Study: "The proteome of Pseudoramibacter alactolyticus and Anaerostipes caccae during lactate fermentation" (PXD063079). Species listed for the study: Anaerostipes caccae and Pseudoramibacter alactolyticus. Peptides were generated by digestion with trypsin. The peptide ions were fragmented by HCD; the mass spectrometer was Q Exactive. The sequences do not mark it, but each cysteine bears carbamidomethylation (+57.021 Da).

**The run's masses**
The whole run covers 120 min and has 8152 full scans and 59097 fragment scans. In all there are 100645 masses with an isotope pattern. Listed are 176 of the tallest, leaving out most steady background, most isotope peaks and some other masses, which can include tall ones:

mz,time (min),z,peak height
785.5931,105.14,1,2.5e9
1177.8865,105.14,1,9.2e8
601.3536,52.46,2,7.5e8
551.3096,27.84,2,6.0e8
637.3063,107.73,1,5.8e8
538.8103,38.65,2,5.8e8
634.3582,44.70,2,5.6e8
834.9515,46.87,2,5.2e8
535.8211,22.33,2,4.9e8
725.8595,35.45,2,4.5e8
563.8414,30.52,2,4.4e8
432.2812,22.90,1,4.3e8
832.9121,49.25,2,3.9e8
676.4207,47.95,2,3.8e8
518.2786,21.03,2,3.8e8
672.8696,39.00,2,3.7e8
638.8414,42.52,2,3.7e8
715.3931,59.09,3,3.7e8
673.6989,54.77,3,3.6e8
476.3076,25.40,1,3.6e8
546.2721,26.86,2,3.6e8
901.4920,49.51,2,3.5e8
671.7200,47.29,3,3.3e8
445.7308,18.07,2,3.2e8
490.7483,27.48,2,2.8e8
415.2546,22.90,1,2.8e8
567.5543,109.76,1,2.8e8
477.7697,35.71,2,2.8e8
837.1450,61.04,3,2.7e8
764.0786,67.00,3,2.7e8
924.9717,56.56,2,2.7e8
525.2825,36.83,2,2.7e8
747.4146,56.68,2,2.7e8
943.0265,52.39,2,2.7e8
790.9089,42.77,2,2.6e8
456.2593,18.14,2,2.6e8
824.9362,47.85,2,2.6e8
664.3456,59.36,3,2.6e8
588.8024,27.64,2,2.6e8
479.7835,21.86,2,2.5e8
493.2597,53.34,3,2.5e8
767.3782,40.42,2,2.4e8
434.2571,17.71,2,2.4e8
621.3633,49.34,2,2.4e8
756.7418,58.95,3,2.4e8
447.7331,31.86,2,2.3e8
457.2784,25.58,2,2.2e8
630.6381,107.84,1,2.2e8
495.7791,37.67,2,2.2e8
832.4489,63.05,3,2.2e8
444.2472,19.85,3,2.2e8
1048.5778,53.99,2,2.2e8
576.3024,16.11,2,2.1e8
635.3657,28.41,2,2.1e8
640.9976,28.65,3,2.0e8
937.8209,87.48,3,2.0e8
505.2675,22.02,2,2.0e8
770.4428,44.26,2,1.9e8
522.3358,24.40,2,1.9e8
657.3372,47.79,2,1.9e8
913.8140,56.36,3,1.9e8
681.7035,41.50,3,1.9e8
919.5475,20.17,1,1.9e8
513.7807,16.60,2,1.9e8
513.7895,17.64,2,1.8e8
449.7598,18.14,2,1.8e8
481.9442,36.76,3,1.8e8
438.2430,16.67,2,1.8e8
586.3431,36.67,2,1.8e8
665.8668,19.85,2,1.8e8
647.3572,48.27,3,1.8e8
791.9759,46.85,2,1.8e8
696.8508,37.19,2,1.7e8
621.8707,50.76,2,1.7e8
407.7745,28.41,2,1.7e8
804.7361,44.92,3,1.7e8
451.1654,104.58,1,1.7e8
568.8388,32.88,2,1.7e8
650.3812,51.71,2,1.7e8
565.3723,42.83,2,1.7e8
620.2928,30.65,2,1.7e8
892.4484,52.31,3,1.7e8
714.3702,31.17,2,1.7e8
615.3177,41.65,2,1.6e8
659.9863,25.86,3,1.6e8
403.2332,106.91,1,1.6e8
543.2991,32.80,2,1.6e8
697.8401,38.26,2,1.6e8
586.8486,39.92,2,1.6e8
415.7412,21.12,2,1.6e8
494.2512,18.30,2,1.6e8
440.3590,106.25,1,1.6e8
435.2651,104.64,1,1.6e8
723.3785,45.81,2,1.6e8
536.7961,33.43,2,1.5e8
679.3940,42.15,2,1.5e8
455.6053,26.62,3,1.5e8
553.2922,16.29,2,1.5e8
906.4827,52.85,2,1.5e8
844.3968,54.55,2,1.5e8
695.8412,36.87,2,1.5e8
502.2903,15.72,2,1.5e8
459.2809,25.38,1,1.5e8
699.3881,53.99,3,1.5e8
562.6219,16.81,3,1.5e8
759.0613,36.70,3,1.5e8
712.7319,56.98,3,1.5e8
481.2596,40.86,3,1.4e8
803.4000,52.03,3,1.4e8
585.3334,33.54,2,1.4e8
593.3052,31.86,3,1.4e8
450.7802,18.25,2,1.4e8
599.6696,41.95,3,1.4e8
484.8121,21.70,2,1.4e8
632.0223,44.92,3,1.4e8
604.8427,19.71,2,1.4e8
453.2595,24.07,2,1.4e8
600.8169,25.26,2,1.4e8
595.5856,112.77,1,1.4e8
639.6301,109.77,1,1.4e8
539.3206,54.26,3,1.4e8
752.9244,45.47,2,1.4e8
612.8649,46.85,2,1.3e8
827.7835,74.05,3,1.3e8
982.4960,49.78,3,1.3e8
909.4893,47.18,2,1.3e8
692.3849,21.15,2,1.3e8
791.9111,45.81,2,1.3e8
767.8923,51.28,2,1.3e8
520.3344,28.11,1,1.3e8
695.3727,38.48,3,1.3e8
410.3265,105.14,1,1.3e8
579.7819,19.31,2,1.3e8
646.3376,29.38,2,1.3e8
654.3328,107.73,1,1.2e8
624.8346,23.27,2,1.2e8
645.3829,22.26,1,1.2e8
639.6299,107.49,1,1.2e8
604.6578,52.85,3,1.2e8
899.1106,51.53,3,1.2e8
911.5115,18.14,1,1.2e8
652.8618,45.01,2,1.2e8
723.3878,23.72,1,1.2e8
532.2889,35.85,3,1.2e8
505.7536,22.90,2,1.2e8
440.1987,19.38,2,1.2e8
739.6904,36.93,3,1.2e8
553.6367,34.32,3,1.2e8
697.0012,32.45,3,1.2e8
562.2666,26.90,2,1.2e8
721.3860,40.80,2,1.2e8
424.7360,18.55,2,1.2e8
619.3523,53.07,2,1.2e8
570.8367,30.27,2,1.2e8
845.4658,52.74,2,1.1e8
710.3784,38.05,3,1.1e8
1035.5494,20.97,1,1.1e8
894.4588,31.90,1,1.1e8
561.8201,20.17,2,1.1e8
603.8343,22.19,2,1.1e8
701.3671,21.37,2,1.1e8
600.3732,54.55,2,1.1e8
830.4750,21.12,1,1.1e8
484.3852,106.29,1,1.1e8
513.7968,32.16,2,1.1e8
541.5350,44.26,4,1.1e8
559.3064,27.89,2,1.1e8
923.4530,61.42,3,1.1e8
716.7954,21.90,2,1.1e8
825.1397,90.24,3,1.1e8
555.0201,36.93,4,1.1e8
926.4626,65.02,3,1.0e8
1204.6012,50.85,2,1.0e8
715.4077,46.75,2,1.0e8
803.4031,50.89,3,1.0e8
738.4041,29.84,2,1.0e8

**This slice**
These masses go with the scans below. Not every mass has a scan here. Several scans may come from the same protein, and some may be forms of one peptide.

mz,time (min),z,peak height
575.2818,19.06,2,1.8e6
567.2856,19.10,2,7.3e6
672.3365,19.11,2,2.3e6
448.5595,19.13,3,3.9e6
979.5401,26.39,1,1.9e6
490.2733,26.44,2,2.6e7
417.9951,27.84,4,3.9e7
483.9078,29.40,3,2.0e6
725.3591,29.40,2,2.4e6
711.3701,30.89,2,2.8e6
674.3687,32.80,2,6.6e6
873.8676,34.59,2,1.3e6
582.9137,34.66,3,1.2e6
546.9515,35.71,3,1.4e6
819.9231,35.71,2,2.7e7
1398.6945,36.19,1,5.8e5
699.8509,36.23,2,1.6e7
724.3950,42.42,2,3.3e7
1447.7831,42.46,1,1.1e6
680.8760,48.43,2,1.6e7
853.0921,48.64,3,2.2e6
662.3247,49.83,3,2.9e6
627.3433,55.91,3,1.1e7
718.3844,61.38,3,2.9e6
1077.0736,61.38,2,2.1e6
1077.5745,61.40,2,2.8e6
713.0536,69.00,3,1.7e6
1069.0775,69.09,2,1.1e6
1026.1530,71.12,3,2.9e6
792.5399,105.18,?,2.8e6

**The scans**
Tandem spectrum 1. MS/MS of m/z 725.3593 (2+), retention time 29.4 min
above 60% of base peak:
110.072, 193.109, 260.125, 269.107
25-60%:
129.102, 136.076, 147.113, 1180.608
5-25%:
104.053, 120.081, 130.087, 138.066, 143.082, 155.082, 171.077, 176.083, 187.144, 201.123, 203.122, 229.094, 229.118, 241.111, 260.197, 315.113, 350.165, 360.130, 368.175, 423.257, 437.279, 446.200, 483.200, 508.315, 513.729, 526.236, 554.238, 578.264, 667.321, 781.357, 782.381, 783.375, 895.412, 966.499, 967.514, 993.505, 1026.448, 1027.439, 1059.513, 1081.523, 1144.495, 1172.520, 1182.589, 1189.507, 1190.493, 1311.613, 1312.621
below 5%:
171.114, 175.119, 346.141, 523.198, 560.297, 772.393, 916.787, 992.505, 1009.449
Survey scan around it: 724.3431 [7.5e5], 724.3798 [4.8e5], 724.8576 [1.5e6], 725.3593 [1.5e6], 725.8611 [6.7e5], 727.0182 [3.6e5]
Match: HMVDAIGGNMYIK with an M+1 precursor
Match confidence: 0.99
Alternative assignments: none
Protein: Fructose-6-phosphate aldolase (ANACAC_02723, B0MGK5, Anaerostipes caccae)
Peak labels: 110.07 (imm. H), 269.11 (b2), 136.08 (imm. Y), 1180.61 (y11), 147.11 (y1), 129.10 (y1-18), 350.17 (b3-18), 782.38 (y7), 895.41 (b9), 104.05 (imm. M), 241.11 (a2), 130.09 (y1-17), 1026.45 (b10), 483.20 (b4), 667.32 (b6), 1081.52 (y10), 554.24 (b5), 368.18 (b3), 966.50 (y9), 260.20 (y2), 1189.51 (b11), 513.73 (b10(2+)), 423.26 (y3), 781.36 (b8), 229.09 (int GGN), 360.13 (int GGNM), 171.11 (int IG), 346.14 (int MVD)

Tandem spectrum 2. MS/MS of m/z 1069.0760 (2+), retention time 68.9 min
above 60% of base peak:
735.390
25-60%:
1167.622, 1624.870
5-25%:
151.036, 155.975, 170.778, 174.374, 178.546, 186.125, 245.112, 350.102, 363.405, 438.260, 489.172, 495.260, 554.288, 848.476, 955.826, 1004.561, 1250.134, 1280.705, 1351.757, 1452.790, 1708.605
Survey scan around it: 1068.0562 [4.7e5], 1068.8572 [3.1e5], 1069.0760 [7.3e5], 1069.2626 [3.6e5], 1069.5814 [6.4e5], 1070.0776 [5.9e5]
Match: EGINVTATAIYGVIPAFMAAK
Match confidence: 0.90
Alternative assignments: none
Protein: Fructose-6-phosphate aldolase (ANACAC_02723, B0MGK5, Anaerostipes caccae)
Peak labels: 735.39 (y7), 1167.62 (y11), 1624.87 (y16), 1452.79 (y14), 1280.71 (y12), 848.48 (y8), 1351.76 (y13), 1004.56 (y10), 495.26 (b5-18)

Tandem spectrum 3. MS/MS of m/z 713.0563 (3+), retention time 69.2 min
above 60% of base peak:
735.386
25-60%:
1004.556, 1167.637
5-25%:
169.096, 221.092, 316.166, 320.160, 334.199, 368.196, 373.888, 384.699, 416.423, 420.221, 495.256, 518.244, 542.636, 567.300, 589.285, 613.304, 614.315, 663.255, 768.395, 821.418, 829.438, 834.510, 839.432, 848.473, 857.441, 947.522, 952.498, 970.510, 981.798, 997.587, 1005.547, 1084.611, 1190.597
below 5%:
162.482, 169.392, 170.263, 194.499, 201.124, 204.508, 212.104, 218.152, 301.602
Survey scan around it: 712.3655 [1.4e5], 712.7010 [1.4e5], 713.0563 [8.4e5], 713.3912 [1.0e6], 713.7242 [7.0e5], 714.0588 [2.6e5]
The same neutral mass as scan 2, at another charge and at about the same time. The peaks in common include that scan's y7, y8, y10 and y11.
Match: EGINVTATAIYGVIPAFMAAK
Match confidence: 0.90
Alternative assignments: none
Protein: Fructose-6-phosphate aldolase (ANACAC_02723, B0MGK5, Anaerostipes caccae)
Peak labels: 735.39 (y7), 1004.56 (y10), 1167.64 (y11), 848.47 (y8), 839.43 (b9-18), 567.30 (y5), 316.17 (int PAF), 368.20 (y7(2+)), 518.24 (int PAFMA), 970.51 (b10), 857.44 (b9), 952.50 (b10-18), 589.29 (int PAFMAA), 495.26 (b5-18), 768.40 (b8-18), 947.52 (y9), 420.22 (y4), 320.16 (int YGV), 169.10 (int PA), 829.44 (a9), 614.32 (b6), 1190.60 (b12), 221.09 (int YG), 218.15 (y2), 201.12 (y2-17)

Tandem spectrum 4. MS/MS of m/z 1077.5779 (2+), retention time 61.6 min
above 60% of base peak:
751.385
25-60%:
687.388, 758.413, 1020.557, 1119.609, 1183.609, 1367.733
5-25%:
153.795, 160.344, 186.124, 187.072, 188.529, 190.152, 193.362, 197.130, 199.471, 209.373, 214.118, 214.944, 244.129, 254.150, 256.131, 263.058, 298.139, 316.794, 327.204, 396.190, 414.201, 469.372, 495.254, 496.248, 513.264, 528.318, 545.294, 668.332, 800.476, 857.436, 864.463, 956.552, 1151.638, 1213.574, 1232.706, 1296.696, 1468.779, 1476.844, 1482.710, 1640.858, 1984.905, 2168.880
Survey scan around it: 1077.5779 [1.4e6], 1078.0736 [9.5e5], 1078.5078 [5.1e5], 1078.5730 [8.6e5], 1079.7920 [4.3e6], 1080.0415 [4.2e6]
Match: EGINVTATAIYGVIPAFM[Oxidation]AAK with an M+1 precursor
Match confidence: 0.95
Alternative assignments: EGINVTATAIYGVIP[Oxidation]AFMAAK with an M+1 precursor 0.05
Protein: Fructose-6-phosphate aldolase (ANACAC_02723, B0MGK5, Anaerostipes caccae)
Peak labels (top candidate): 751.39 (y7), 1183.61 (y11), 1020.56 (y10), 1119.61 (y11-64), 1367.73 (y13), 1296.70 (y12), 864.46 (y8), 396.19 (b4-18), 495.25 (b5-18), 1640.86 (y16), 1468.78 (y14), 956.55 (y10-64), 857.44 (b9), 414.20 (b4), 668.33 (b7-17), 1232.71 (y12-64), 186.12 (int NV-28), 496.25 (b5-17), 327.20 (int INV), 214.12 (int NV), 513.26 (b5), 244.13 (int ATA), 187.07 (b2)

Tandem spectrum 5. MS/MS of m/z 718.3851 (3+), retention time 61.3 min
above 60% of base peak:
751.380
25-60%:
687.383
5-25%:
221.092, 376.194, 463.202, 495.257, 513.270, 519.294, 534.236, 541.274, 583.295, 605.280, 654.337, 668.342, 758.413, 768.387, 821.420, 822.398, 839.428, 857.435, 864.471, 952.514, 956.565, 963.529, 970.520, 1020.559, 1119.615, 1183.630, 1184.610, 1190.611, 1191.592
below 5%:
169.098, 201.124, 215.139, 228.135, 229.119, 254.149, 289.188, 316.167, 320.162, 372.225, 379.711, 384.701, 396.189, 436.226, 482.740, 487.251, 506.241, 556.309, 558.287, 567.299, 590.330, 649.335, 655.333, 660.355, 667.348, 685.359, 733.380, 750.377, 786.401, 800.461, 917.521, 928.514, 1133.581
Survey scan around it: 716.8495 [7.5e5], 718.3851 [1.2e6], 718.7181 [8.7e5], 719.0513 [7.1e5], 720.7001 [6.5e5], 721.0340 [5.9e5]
Against scan 3, this peptide measures about 15.99 Da heavier. The peaks in common include that scan's b9, b10 and b12. Shifted by that mass, divided by the ion's charge: scan 3's y5 to 583.30, y7 to 751.38, y7(2+) to 376.19, y8 to 864.47, y9 to 963.53.
Match: EGINVTATAIYGVIPAFM[Oxidation]AAK
Match confidence: 0.99
Alternative assignments: none
Protein: Fructose-6-phosphate aldolase (ANACAC_02723, B0MGK5, Anaerostipes caccae)
Peak labels: 751.38 (y7), 687.38 (y7-64), 376.19 (y7(2+)), 857.44 (b9), 1020.56 (y10), 839.43 (b9-18), 864.47 (y8), 970.52 (b10), 495.26 (b5-18), 583.30 (y5), 654.34 (y6), 519.29 (y5-64), 1190.61 (b12), 956.57 (y10-64), 768.39 (b8-18), 758.41 (a8), 1183.63 (y11), 221.09 (int YG), 605.28 (int PAFM[Oxidation]AA), 513.27 (b5), 463.20 (int PAFM[Oxidation]), 963.53 (y9), 952.51 (b10-18), 786.40 (b8), 396.19 (b4-18), 685.36 (b7), 590.33 (y6-64), 667.35 (b7-18), 316.17 (int PAF), 320.16 (int YGV), 201.12 (y2-17), 372.23 (y4-64), 228.14 (int IN), 289.19 (y3), 1133.58 (b11), 169.10 (int PA), 436.23 (y4)

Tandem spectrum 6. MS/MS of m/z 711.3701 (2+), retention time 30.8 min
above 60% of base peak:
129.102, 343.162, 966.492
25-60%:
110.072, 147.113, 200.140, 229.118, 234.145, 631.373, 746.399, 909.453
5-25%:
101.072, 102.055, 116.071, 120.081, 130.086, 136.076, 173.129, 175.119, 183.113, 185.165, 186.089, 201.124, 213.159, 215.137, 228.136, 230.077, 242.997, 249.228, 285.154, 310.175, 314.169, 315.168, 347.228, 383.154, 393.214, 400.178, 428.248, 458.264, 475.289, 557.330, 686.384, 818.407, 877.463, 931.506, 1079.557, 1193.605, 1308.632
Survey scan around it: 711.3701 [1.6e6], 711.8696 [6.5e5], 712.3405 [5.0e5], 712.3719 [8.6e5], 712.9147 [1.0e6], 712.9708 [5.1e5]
Match: LDNLGYN[Deamidated]GVQISK
Match confidence: 0.99
Alternative assignments: none
Protein: Fructose-6-phosphate aldolase (ANACAC_02723, B0MGK5, Anaerostipes caccae)
Peak labels: 966.49 (y9), 129.10 (y1-18), 343.16 (b3), 229.12 (b2), 234.15 (y2), 746.40 (y7), 147.11 (y1), 909.45 (y8), 631.37 (y6), 201.12 (a2), 136.08 (imm. Y), 1079.56 (y10), 475.29 (y4), 230.08 (int DN), 1193.61 (y11), 1308.63 (y12), 347.23 (y3), 400.18 (int DNLG), 428.25 (int VQIS), 557.33 (y5-17), 285.15 (int NLG), 458.26 (y4-17), 315.17 (a3), 101.07 (imm. Q), 130.09 (y1-17)

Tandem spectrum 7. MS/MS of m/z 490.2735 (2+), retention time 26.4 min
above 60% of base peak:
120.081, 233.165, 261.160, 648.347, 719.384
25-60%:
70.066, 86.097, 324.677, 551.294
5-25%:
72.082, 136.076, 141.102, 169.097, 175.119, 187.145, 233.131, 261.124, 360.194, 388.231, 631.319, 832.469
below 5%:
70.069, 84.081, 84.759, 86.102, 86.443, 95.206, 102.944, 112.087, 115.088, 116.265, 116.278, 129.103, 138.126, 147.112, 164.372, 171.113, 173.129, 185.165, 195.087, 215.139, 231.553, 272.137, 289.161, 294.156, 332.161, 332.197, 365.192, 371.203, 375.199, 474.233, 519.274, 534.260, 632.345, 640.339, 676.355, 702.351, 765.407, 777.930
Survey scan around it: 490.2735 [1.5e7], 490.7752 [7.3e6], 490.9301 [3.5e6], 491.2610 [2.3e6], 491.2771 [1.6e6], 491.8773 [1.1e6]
Match: FLAPYVNR
Match confidence: 0.99
Alternative assignments: none
Protein: Fructose-6-phosphate aldolase (ANACAC_02723, B0MGK5, Anaerostipes caccae)
Peak labels: 648.35 (y5), 233.17 (a2), 120.08 (imm. F), 261.16 (b2), 719.38 (y6), 86.10 (imm. L/I), 324.68 (y5(2+)), 70.07 (imm. P), 551.29 (y4), 136.08 (imm. Y), 388.23 (y3), 175.12 (y1), 233.13 (int PY-28), 360.19 (y6(2+)), 141.10 (int AP-28), 261.12 (int PY), 832.47 (y7), 631.32 (y5-17), 169.10 (int AP), 72.08 (imm. V), 272.14 (y2-17), 702.35 (y6-17), 332.20 (b3), 332.16 (int APY), 289.16 (y2), 474.23 (int PYVN), 371.20 (y3-17), 112.09 (imm. R-17)

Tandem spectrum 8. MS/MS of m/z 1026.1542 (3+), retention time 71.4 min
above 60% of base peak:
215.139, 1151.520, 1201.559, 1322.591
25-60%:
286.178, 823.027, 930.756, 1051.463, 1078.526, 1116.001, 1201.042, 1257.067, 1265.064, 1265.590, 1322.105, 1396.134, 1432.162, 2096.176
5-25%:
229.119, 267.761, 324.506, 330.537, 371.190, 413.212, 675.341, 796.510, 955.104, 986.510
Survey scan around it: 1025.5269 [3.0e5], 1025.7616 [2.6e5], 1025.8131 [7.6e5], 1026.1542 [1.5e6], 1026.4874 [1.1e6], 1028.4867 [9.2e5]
Match: TLAFNQVAEGAVKDFIRDFENCCGEGK with an M+1 precursor
Match confidence: 0.90
Alternative assignments: none
Protein: Fructose-6-phosphate aldolase (ANACAC_02723, B0MGK5, Anaerostipes caccae)
Peak labels: 1151.52 (y20(2+)), 215.14 (b2), 1322.11 (y23(2+)), 1201.04 (y21(2+)), 1116.00 (y19(2+)), 286.18 (b3), 930.76 (y24(3+)), 1051.46 (y18(2+)), 1265.06 (y22(2+)), 675.34 (b6), 413.21 (int NQVA)

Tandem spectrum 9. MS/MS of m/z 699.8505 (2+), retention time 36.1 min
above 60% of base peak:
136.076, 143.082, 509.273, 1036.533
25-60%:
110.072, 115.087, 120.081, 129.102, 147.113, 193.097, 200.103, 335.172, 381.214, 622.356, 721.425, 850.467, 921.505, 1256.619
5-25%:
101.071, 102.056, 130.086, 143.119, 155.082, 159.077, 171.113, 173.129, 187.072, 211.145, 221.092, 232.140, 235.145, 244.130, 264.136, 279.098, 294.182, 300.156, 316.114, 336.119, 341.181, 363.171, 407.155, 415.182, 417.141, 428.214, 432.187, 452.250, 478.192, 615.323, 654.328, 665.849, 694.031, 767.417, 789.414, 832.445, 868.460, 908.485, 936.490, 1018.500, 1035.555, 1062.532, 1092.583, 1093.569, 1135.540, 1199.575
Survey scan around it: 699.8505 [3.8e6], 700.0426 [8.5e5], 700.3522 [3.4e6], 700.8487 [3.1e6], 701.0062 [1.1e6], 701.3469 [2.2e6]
Match: AAGYDAEVLGASFK
Match confidence: 0.99
Alternative assignments: none
Protein: Fructose-6-phosphate aldolase (ANACAC_02723, B0MGK5, Anaerostipes caccae)
Peak labels: 136.08 (imm. Y), 1036.53 (y10), 143.08 (b2), 509.27 (y5), 193.10 (int GY-28), 115.09 (a2), 622.36 (y6), 921.51 (y9), 850.47 (y8), 120.08 (imm. F), 721.43 (y7), 200.10 (b3), 381.21 (y3), 129.10 (y1-18), 147.11 (y1), 1256.62 (y12), 336.12 (int GYD), 221.09 (int GY), 452.25 (y4), 294.18 (y2), 130.09 (y1-17), 407.16 (int AGYD), 316.11 (int DAE), 187.07 (int DA), 279.10 (int YD), 415.18 (int DAEV), 478.19 (b5), 102.06 (imm. E), 143.12 (int LG-28), 171.11 (int LG), 300.16 (int AEV), 159.08 (int AS)

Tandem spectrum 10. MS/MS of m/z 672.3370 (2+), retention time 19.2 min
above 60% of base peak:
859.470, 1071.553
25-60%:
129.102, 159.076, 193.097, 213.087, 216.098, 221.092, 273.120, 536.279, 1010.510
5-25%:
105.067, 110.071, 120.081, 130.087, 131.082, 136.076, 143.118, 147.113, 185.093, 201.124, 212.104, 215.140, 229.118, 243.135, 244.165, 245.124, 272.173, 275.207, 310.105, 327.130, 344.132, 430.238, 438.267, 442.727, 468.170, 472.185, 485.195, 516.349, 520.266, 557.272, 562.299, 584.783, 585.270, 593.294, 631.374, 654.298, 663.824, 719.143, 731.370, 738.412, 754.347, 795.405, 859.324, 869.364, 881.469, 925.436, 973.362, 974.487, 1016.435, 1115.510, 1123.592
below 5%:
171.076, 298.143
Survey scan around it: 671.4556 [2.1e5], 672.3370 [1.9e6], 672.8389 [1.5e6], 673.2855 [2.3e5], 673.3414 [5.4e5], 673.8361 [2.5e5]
Match: TGNPDPMDQLKK
Match confidence: 0.99
Alternative assignments: none
Protein: Fructose-6-phosphate aldolase (ANACAC_02723, B0MGK5, Anaerostipes caccae)
Peak labels: 859.47 (y7), 1071.55 (y9), 536.28 (y9(2+)), 129.10 (y1-18), 273.12 (b3), 213.09 (int PD), 159.08 (b2), 147.11 (y1), 584.78 (y10-17(2+)), 275.21 (y2), 974.49 (y8), 430.24 (y7(2+)), 185.09 (int PD-28), 593.29 (y10(2+)), 130.09 (y1-17), 663.82 (precursor-17(2+)), 327.13 (int NPD), 485.20 (b5), 472.19 (int PMDQ), 585.27 (int PMDQL), 131.08 (a2), 468.17 (b5-17), 516.35 (y4), 631.37 (y5), 212.10 (int NP), 245.12 (a3)

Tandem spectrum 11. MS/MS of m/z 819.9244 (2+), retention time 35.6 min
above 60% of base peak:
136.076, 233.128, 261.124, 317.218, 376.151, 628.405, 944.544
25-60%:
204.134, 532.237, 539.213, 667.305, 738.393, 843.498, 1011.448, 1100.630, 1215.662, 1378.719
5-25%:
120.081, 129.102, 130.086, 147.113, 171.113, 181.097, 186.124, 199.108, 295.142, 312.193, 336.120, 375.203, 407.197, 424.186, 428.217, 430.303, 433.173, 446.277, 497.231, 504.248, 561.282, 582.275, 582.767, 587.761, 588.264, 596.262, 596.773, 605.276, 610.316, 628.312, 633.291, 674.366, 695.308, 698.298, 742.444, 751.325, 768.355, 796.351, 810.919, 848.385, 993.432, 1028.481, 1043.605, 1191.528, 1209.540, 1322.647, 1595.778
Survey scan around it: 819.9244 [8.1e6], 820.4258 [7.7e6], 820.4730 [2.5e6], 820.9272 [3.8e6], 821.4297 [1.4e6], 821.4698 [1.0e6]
Match: YPYDGVTTNPTILGK
Match confidence: 0.99
Alternative assignments: none
Protein: Fructose-6-phosphate aldolase (ANACAC_02723, B0MGK5, Anaerostipes caccae)
Peak labels: 233.13 (a2), 944.54 (y9), 317.22 (y3), 628.41 (y6), 136.08 (imm. Y), 376.15 (int PYD), 261.12 (b2), 1378.72 (y13), 1215.66 (y12), 204.13 (y2), 738.39 (y14(2+)), 1100.63 (y11), 539.21 (b4), 1011.45 (b9), 843.50 (y8), 667.31 (a6), 532.24 (int PYDGV), 433.17 (int PYDG), 129.10 (y1-18), 1191.53 (b11-18), 430.30 (y4), 742.44 (y7), 695.31 (b6), 147.11 (y1), 1043.61 (y10), 1209.54 (b11), 993.43 (b9-18), 186.12 (y2-18), 130.09 (y1-17), 181.10 (int PT-18), 796.35 (b7), 171.11 (int LG), 312.19 (int PTI), 424.19 (b3), 336.12 (int YDG), 810.92 (precursor-18(2+)), 633.29 (int PYDGVT), 1322.65 (b12), 199.11 (int PT), 768.36 (a7)

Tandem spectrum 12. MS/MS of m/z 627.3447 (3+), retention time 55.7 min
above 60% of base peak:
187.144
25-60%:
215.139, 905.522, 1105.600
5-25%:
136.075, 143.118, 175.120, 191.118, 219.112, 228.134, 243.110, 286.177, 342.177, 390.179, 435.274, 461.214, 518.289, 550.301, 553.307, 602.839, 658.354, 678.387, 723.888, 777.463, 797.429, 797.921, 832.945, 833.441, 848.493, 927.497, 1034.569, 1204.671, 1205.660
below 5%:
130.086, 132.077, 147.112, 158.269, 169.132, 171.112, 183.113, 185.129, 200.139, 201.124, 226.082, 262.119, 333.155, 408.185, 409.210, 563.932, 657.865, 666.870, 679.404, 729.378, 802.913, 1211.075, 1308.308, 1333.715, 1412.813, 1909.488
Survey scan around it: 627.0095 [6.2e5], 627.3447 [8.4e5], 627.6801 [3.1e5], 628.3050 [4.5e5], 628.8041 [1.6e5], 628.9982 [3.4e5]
Match: TLAFNQVAEGAVKDFIR with an M+1 precursor
Match confidence: 0.99
Alternative assignments: none
Protein: Fructose-6-phosphate aldolase (ANACAC_02723, B0MGK5, Anaerostipes caccae)
Peak labels: 187.14 (a2), 1105.60 (y10), 215.14 (b2), 905.52 (y8), 833.44 (y15(2+)+i), 1034.57 (y9), 435.27 (y3), 832.95 (y15(2+)), 1204.67 (y11), 678.39 (y5), 243.11 (int NQ), 723.89 (y13(2+)), 191.12 (int AF-28), 286.18 (b3), 602.84 (y11(2+)), 553.31 (y10(2+)), 797.43 (y14(2+)), 342.18 (int NQV), 848.49 (y7), 550.30 (y4), 777.46 (y6), 658.35 (y12-17(2+)), 228.13 (int QV), 390.18 (int FNQ), 219.11 (int AF), 143.12 (int VA-28), 175.12 (y1), 461.21 (int AFNQ), 666.87 (y12(2+)), 657.87 (y12-18(2+)), 333.16 (int AFN), 200.14 (int QV-28), 262.12 (int FN), 171.11 (int VA), 185.13 (int LA)

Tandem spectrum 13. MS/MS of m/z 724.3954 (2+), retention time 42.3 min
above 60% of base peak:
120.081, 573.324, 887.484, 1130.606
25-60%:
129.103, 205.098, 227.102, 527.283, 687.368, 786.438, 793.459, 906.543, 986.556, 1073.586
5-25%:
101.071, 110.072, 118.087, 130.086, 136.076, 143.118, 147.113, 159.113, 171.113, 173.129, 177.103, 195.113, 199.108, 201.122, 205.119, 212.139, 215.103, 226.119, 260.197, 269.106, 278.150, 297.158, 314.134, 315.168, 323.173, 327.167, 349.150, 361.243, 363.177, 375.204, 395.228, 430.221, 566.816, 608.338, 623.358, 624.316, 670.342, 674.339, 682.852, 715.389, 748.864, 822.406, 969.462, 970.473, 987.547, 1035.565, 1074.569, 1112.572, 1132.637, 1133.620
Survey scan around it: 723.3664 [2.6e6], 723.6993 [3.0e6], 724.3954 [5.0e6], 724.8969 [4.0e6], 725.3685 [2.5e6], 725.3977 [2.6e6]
Match: FGIGSVTVNPDTLK
Match confidence: 0.99
Alternative assignments: none
Protein: Fructose-6-phosphate aldolase (ANACAC_02723, B0MGK5, Anaerostipes caccae)
Peak labels: 887.48 (y8), 573.32 (y5), 1130.61 (y11), 120.08 (imm. F), 687.37 (y6), 205.10 (b2), 786.44 (y7), 986.56 (y9), 1073.59 (y10), 129.10 (y1-18), 147.11 (y1), 201.12 (int VT), 171.11 (int GI), 143.12 (int GI-28), 314.13 (int PDT), 315.17 (int TVN), 361.24 (y3), 297.16 (int TVN-18), 173.13 (int VT-28), 130.09 (y1-17), 715.39 (precursor-18(2+)), 375.20 (b4), 177.10 (a2), 670.34 (y6-17), 260.20 (y2)

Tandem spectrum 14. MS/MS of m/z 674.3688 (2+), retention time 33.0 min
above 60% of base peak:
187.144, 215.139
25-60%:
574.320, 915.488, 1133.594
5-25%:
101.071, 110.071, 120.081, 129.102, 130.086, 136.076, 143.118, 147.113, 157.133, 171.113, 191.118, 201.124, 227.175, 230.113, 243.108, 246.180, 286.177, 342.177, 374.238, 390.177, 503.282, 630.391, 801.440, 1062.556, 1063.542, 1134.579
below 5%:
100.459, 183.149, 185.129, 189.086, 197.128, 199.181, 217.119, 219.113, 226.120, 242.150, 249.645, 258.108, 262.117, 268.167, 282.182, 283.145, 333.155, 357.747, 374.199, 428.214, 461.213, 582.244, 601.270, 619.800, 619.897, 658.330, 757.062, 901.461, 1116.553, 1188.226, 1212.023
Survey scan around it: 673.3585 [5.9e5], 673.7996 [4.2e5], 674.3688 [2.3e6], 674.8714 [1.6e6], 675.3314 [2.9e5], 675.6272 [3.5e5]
Match: TLAFNQVAEGAVK
Match confidence: 0.99
Alternative assignments: none
Protein: Fructose-6-phosphate aldolase (ANACAC_02723, B0MGK5, Anaerostipes caccae)
Peak labels: 187.14 (a2), 215.14 (b2), 1133.59 (y11), 574.32 (y6), 915.49 (y9), 1062.56 (y10), 286.18 (b3), 120.08 (imm. F), 129.10 (y1-18), 101.07 (imm. Q), 374.24 (y4), 143.12 (int VA-28), 147.11 (y1), 191.12 (int AF-28), 503.28 (y5), 801.44 (y8), 157.13 (int LA-28), 171.11 (int VA), 243.11 (int NQ), 246.18 (y2), 130.09 (y1-17), 390.18 (int FNQ), 342.18 (int NQV), 333.16 (int AFN), 219.11 (int AF), 185.13 (int LA), 258.11 (int AEG), 428.21 (int QVAE), 268.17 (b3-18), 197.13 (b2-18), 461.21 (int AFNQ), 262.12 (int FN)

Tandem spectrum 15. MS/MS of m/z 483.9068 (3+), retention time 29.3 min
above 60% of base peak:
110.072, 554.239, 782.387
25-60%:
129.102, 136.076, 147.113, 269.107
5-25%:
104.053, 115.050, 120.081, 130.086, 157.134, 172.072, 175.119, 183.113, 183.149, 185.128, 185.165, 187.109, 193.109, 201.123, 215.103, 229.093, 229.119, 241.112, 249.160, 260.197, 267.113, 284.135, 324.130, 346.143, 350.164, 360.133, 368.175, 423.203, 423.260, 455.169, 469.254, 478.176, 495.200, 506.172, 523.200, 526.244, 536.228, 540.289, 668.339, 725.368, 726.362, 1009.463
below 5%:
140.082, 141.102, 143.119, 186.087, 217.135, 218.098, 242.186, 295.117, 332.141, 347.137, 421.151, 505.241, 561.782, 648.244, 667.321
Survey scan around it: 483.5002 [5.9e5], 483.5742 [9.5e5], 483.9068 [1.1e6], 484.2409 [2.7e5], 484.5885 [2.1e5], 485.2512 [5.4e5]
Match: HMVDAIGGNMYIK with an M+1 precursor
Match confidence: 0.99
Alternative assignments: none
Protein: Fructose-6-phosphate aldolase (ANACAC_02723, B0MGK5, Anaerostipes caccae)
Peak labels: 554.24 (b5), 782.39 (y7), 110.07 (imm. H), 269.11 (b2), 147.11 (y1), 129.10 (y1-18), 136.08 (imm. Y), 526.24 (a5), 229.09 (int GGN), 130.09 (y1-17), 260.20 (y2), 187.11 (int VD-28), 104.05 (imm. M), 360.13 (int GGNM), 725.37 (y6), 350.16 (b3-18), 157.13 (int AI-28), 423.26 (y3), 368.18 (b3), 241.11 (a2), 668.34 (y5), 185.13 (int AI), 536.23 (b5-18), 215.10 (int VD), 172.07 (int GN), 346.14 (int MVD), 115.05 (int GG), 667.32 (b6), 242.19 (y2-18)

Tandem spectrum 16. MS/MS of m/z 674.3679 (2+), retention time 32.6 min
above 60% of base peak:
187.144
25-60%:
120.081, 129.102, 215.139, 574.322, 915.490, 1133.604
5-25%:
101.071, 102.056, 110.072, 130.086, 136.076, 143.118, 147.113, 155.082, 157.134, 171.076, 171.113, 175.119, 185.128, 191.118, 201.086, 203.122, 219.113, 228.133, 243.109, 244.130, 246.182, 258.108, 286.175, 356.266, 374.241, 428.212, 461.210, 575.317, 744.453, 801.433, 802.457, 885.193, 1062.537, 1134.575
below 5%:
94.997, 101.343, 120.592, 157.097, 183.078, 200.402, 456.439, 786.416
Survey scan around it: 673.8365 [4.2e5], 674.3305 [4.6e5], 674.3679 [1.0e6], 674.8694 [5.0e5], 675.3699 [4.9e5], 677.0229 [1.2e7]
Same precursor as scan 14 and at about the same time. Shared peaks include scan 14's b3, y1, y2, y4, y6, y8, y9 and y11.
Match: TLAFNQVAEGAVK
Match confidence: 0.99
Alternative assignments: none
Protein: Fructose-6-phosphate aldolase (ANACAC_02723, B0MGK5, Anaerostipes caccae)
Peak labels: 187.14 (a2), 215.14 (b2), 1133.60 (y11), 120.08 (imm. F), 915.49 (y9), 129.10 (y1-18), 574.32 (y6), 286.18 (b3), 147.11 (y1), 801.43 (y8), 374.24 (y4), 130.09 (y1-17), 101.07 (imm. Q), 191.12 (int AF-28), 428.21 (int QVAE), 143.12 (int VA-28), 157.13 (int LA-28), 243.11 (int NQ), 246.18 (y2), 219.11 (int AF), 102.06 (imm. E), 185.13 (int LA), 258.11 (int AEG), 171.11 (int VA), 228.13 (int QV), 201.09 (int AE), 183.08 (int AE-18)

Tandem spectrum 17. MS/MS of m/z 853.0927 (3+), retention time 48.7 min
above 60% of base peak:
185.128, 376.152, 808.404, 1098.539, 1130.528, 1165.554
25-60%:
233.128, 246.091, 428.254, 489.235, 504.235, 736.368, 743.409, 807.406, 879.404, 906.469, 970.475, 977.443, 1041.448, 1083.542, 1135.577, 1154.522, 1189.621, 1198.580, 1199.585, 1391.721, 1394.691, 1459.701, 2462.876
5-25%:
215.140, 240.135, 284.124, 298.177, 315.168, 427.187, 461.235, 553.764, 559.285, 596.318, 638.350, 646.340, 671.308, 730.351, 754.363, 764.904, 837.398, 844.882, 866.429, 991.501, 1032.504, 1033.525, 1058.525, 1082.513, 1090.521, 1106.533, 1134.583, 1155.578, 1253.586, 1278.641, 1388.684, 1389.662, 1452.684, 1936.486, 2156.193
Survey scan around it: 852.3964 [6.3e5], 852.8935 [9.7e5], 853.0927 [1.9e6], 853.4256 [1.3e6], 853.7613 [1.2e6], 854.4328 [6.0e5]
Match: ALIPEEAMLHAQVLSTETDDM[Oxidation]VK
Match confidence: 0.90
Alternative assignments: none
Protein: Fructose-6-phosphate aldolase (ANACAC_02723, B0MGK5, Anaerostipes caccae)
Peak labels: 1130.53 (y20(2+)), 185.13 (b2), 1154.52 (y10), 1041.45 (y9), 977.44 (y9-64), 1388.68 (y13-64), 1452.68 (y13), 1090.52 (y10-64), 1253.59 (y11), 427.19 (y7(2+))

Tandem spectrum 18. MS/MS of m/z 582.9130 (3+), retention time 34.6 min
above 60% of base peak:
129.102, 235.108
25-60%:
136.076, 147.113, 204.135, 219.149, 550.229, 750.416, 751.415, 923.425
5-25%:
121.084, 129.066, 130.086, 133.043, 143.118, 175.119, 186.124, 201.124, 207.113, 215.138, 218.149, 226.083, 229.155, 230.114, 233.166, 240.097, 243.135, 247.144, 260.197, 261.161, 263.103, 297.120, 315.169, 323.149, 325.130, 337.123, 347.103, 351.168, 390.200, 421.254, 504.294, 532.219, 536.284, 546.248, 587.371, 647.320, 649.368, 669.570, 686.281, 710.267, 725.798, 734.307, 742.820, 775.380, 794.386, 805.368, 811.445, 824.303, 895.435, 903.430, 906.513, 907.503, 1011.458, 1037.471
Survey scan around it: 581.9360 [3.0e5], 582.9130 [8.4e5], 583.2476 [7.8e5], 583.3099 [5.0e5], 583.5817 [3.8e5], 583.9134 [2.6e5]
Match: DFIRDFENCCGEGK
Match confidence: 0.99
Alternative assignments: none
Protein: Fructose-6-phosphate aldolase (ANACAC_02723, B0MGK5, Anaerostipes caccae)
Peak labels: 235.11 (a2), 129.10 (y1-18), 204.14 (y2), 923.43 (b7), 550.23 (y5), 147.11 (y1), 390.20 (y4), 647.32 (b5), 824.30 (y7), 263.10 (b2), 133.04 (imm. C(cam)), 742.82 (y12(2+)), 130.09 (y1-17), 794.39 (b6), 734.31 (y12-17(2+)), 710.27 (y6), 1037.47 (b8), 895.44 (a7), 186.12 (y2-18), 315.17 (y3-18), 686.28 (y11(2+)), 261.16 (int FI), 233.17 (int FI-28), 347.10 (int CGE), 532.22 (y5-18)

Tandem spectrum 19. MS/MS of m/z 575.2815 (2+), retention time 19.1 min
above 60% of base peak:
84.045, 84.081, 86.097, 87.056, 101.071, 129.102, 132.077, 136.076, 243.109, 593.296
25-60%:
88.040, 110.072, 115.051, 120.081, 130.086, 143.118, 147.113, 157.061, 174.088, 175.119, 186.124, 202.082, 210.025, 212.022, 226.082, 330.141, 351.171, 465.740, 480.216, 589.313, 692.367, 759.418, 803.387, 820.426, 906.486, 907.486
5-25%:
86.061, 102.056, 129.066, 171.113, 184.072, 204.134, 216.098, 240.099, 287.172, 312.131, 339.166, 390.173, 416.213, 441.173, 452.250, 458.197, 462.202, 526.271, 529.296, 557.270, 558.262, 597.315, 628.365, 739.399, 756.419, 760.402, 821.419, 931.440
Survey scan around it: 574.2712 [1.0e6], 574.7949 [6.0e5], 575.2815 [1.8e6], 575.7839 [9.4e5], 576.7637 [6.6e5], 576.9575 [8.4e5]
Match: NSQQVLEM[Oxidation]GK
Match confidence: 0.99
Alternative assignments: none
Protein: Fructose-6-phosphate aldolase (ANACAC_02723, B0MGK5, Anaerostipes caccae)
Peak labels: 101.07 (imm. Q), 86.10 (imm. L/I), 593.30 (y5), 87.06 (a1), 129.10 (y1-18), 84.05 (imm. E-18), 84.08 (imm. K-17), 147.11 (y1), 692.37 (y6), 351.17 (y3), 480.22 (y4), 820.43 (y7), 174.09 (a2), 465.74 (y8-18(2+)), 202.08 (b2), 186.12 (y2-18), 130.09 (y1-17), 330.14 (b3), 628.37 (y6-64), 184.07 (b2-18), 204.13 (y2), 529.30 (y5-64), 312.13 (b3-18), 462.20 (y4-18), 458.20 (b4), 557.27 (b5), 287.17 (y3-64), 441.17 (b4-17), 102.06 (imm. E), 416.21 (y4-64)

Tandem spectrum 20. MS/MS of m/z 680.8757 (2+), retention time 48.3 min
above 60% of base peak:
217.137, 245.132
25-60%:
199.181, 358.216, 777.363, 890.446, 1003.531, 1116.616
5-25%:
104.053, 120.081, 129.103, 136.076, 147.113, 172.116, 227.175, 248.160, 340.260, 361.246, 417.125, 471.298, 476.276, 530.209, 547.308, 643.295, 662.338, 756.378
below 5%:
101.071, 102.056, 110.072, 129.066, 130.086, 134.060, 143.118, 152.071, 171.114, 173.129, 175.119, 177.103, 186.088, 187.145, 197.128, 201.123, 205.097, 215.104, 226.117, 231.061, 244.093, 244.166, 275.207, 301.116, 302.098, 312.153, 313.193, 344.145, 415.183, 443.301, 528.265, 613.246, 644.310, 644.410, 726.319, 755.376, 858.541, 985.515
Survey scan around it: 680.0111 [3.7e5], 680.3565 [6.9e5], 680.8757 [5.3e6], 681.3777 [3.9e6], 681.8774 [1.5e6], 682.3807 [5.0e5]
Match: MLILIDDADLTK
Match confidence: 0.99
Alternative assignments: none
Protein: Fructose-6-phosphate aldolase (ANACAC_02723, B0MGK5, Anaerostipes caccae)
Peak labels: 245.13 (b2), 217.14 (a2), 1003.53 (y9), 890.45 (y8), 777.36 (y7), 358.22 (b3), 199.18 (int LI-28), 1116.62 (y10), 227.18 (int LI), 129.10 (y1-18), 662.34 (y6), 104.05 (imm. M), 547.31 (y5), 361.25 (y3), 417.13 (int DDAD), 147.11 (y1), 248.16 (y2), 476.28 (y4), 340.26 (int LIL), 471.30 (b4), 130.09 (y1-17), 302.10 (int DDA), 415.18 (int IDDA), 985.52 (y9-18), 344.15 (int IDD), 231.06 (int DD)

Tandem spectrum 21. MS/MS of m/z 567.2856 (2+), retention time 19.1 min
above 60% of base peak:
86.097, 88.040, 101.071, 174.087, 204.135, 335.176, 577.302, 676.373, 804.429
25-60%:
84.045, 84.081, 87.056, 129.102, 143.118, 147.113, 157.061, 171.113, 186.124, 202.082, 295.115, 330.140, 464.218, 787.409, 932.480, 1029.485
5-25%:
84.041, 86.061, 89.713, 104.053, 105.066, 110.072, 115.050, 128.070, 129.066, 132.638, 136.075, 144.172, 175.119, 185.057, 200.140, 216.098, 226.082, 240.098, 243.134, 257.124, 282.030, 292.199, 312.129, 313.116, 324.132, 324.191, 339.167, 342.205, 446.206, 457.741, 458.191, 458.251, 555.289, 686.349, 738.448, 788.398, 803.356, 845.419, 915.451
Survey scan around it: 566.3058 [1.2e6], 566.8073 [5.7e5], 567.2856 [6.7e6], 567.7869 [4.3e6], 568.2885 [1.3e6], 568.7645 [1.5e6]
Compared with scan 19, the neutral mass is about 15.99 Da lighter. Shared peaks include scan 19's b2, b3, y1 and y2. Shifted by that mass: that scan's y3 to 335.18, y4 to 464.22, y5 to 577.30, y6 to 676.37, y7 to 804.43.
Match: NSQQVLEMGK
Match confidence: 0.99
Alternative assignments: none
Protein: Fructose-6-phosphate aldolase (ANACAC_02723, B0MGK5, Anaerostipes caccae)
Peak labels: 577.30 (y5), 101.07 (imm. Q), 204.14 (y2), 335.18 (y3), 676.37 (y6), 86.10 (imm. L/I), 174.09 (a2), 804.43 (y7), 129.10 (y1-18), 464.22 (y4), 787.41 (y7-17), 147.11 (y1), 87.06 (a1), 84.08 (imm. K-17), 202.08 (b2), 330.14 (b3), 84.05 (imm. E-18), 186.12 (y2-18), 932.48 (y8), 457.74 (y8-18(2+)), 312.13 (b3-18), 446.21 (y4-18), 313.12 (b3-17), 104.05 (imm. M), 216.10 (int SQ), 257.12 (int QQ), 342.21 (int VLE), 243.13 (int LE), 324.19 (int VLE-18), 185.06 (b2-17)

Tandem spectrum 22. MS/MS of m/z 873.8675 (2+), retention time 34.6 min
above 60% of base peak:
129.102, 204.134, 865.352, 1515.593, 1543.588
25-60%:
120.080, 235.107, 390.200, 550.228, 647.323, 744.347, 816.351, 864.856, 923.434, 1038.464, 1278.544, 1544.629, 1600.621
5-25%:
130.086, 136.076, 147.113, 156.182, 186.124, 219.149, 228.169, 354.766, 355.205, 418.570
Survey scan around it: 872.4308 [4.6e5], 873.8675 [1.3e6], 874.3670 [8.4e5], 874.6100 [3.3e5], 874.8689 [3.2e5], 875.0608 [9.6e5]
Same neutral mass as scan 18, in a different charge state and at about the same time. Recurring here: that scan's b5, b7, y1, y2, y4 and y5.
Match: DFIRDFENCCGEGK
Match confidence: 0.99
Alternative assignments: none
Protein: Fructose-6-phosphate aldolase (ANACAC_02723, B0MGK5, Anaerostipes caccae)
Peak labels: 204.13 (y2), 1543.59 (b12), 865.35 (precursor-17(2+)), 1515.59 (a12), 129.10 (y1-18), 1600.62 (b13), 923.43 (b7), 390.20 (y4), 816.35 (y13(2+)), 550.23 (y5), 864.86 (precursor-18(2+)), 647.32 (b5), 120.08 (imm. F), 235.11 (a2), 130.09 (y1-17), 147.11 (y1), 186.12 (y2-18)

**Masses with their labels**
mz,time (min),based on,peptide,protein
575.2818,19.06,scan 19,NSQQVLEM[Oxidation]GK,Fructose-6-phosphate aldolase (B0MGK5)
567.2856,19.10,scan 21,NSQQVLEMGK,Fructose-6-phosphate aldolase (B0MGK5)
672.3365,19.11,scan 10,TGNPDPMDQLKK,Fructose-6-phosphate aldolase (B0MGK5)
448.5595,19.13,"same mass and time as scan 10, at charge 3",TGNPDPMDQLKK,Fructose-6-phosphate aldolase (B0MGK5)
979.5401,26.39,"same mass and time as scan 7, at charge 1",FLAPYVNR,Fructose-6-phosphate aldolase (B0MGK5)
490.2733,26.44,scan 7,FLAPYVNR,Fructose-6-phosphate aldolase (B0MGK5)
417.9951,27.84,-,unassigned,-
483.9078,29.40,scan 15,HMVDAIGGNMYIK with an M+1 precursor,Fructose-6-phosphate aldolase (B0MGK5)
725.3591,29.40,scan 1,HMVDAIGGNMYIK with an M+1 precursor,Fructose-6-phosphate aldolase (B0MGK5)
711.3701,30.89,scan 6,LDNLGYN[Deamidated]GVQISK,Fructose-6-phosphate aldolase (B0MGK5)
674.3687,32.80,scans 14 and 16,TLAFNQVAEGAVK,Fructose-6-phosphate aldolase (B0MGK5)
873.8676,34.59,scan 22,DFIRDFENCCGEGK,Fructose-6-phosphate aldolase (B0MGK5)
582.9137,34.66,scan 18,DFIRDFENCCGEGK,Fructose-6-phosphate aldolase (B0MGK5)
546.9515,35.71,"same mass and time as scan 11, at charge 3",YPYDGVTTNPTILGK,Fructose-6-phosphate aldolase (B0MGK5)
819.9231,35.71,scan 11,YPYDGVTTNPTILGK,Fructose-6-phosphate aldolase (B0MGK5)
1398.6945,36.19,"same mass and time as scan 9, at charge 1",AAGYDAEVLGASFK,Fructose-6-phosphate aldolase (B0MGK5)
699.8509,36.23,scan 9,AAGYDAEVLGASFK,Fructose-6-phosphate aldolase (B0MGK5)
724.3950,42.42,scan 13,FGIGSVTVNPDTLK,Fructose-6-phosphate aldolase (B0MGK5)
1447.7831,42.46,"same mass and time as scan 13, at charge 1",FGIGSVTVNPDTLK,Fructose-6-phosphate aldolase (B0MGK5)
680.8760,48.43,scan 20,MLILIDDADLTK,Fructose-6-phosphate aldolase (B0MGK5)
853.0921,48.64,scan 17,ALIPEEAMLHAQVLSTETDDM[Oxidation]VK,Fructose-6-phosphate aldolase (B0MGK5)
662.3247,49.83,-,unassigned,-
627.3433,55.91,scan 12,TLAFNQVAEGAVKDFIR with an M+1 precursor,Fructose-6-phosphate aldolase (B0MGK5)
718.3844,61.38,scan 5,EGINVTATAIYGVIPAFM[Oxidation]AAK,Fructose-6-phosphate aldolase (B0MGK5)
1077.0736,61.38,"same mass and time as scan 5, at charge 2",EGINVTATAIYGVIPAFM[Oxidation]AAK,Fructose-6-phosphate aldolase (B0MGK5)
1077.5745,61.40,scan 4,EGINVTATAIYGVIPAFM[Oxidation]AAK with an M+1 precursor (site uncertain),Fructose-6-phosphate aldolase (B0MGK5)
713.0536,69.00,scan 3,EGINVTATAIYGVIPAFMAAK,Fructose-6-phosphate aldolase (B0MGK5)
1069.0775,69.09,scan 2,EGINVTATAIYGVIPAFMAAK,Fructose-6-phosphate aldolase (B0MGK5)
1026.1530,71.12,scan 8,TLAFNQVAEGAVKDFIRDFENCCGEGK with an M+1 precursor,Fructose-6-phosphate aldolase (B0MGK5)
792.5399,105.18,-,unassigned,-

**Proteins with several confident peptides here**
- Scans 1, 2, 3, 4, 5, 6, 7, 8, 9, 10, 11, 12, 13, 14, 15, 16, 17, 18, 19, 20, 21 and 22: 15 peptides of Fructose-6-phosphate aldolase (ANACAC_02723, B0MGK5, Anaerostipes caccae). These scans cover residues 1-12, 20-46, 49-71, 75-87, 104-124, 129-149 and 157-221 of its 226 residues.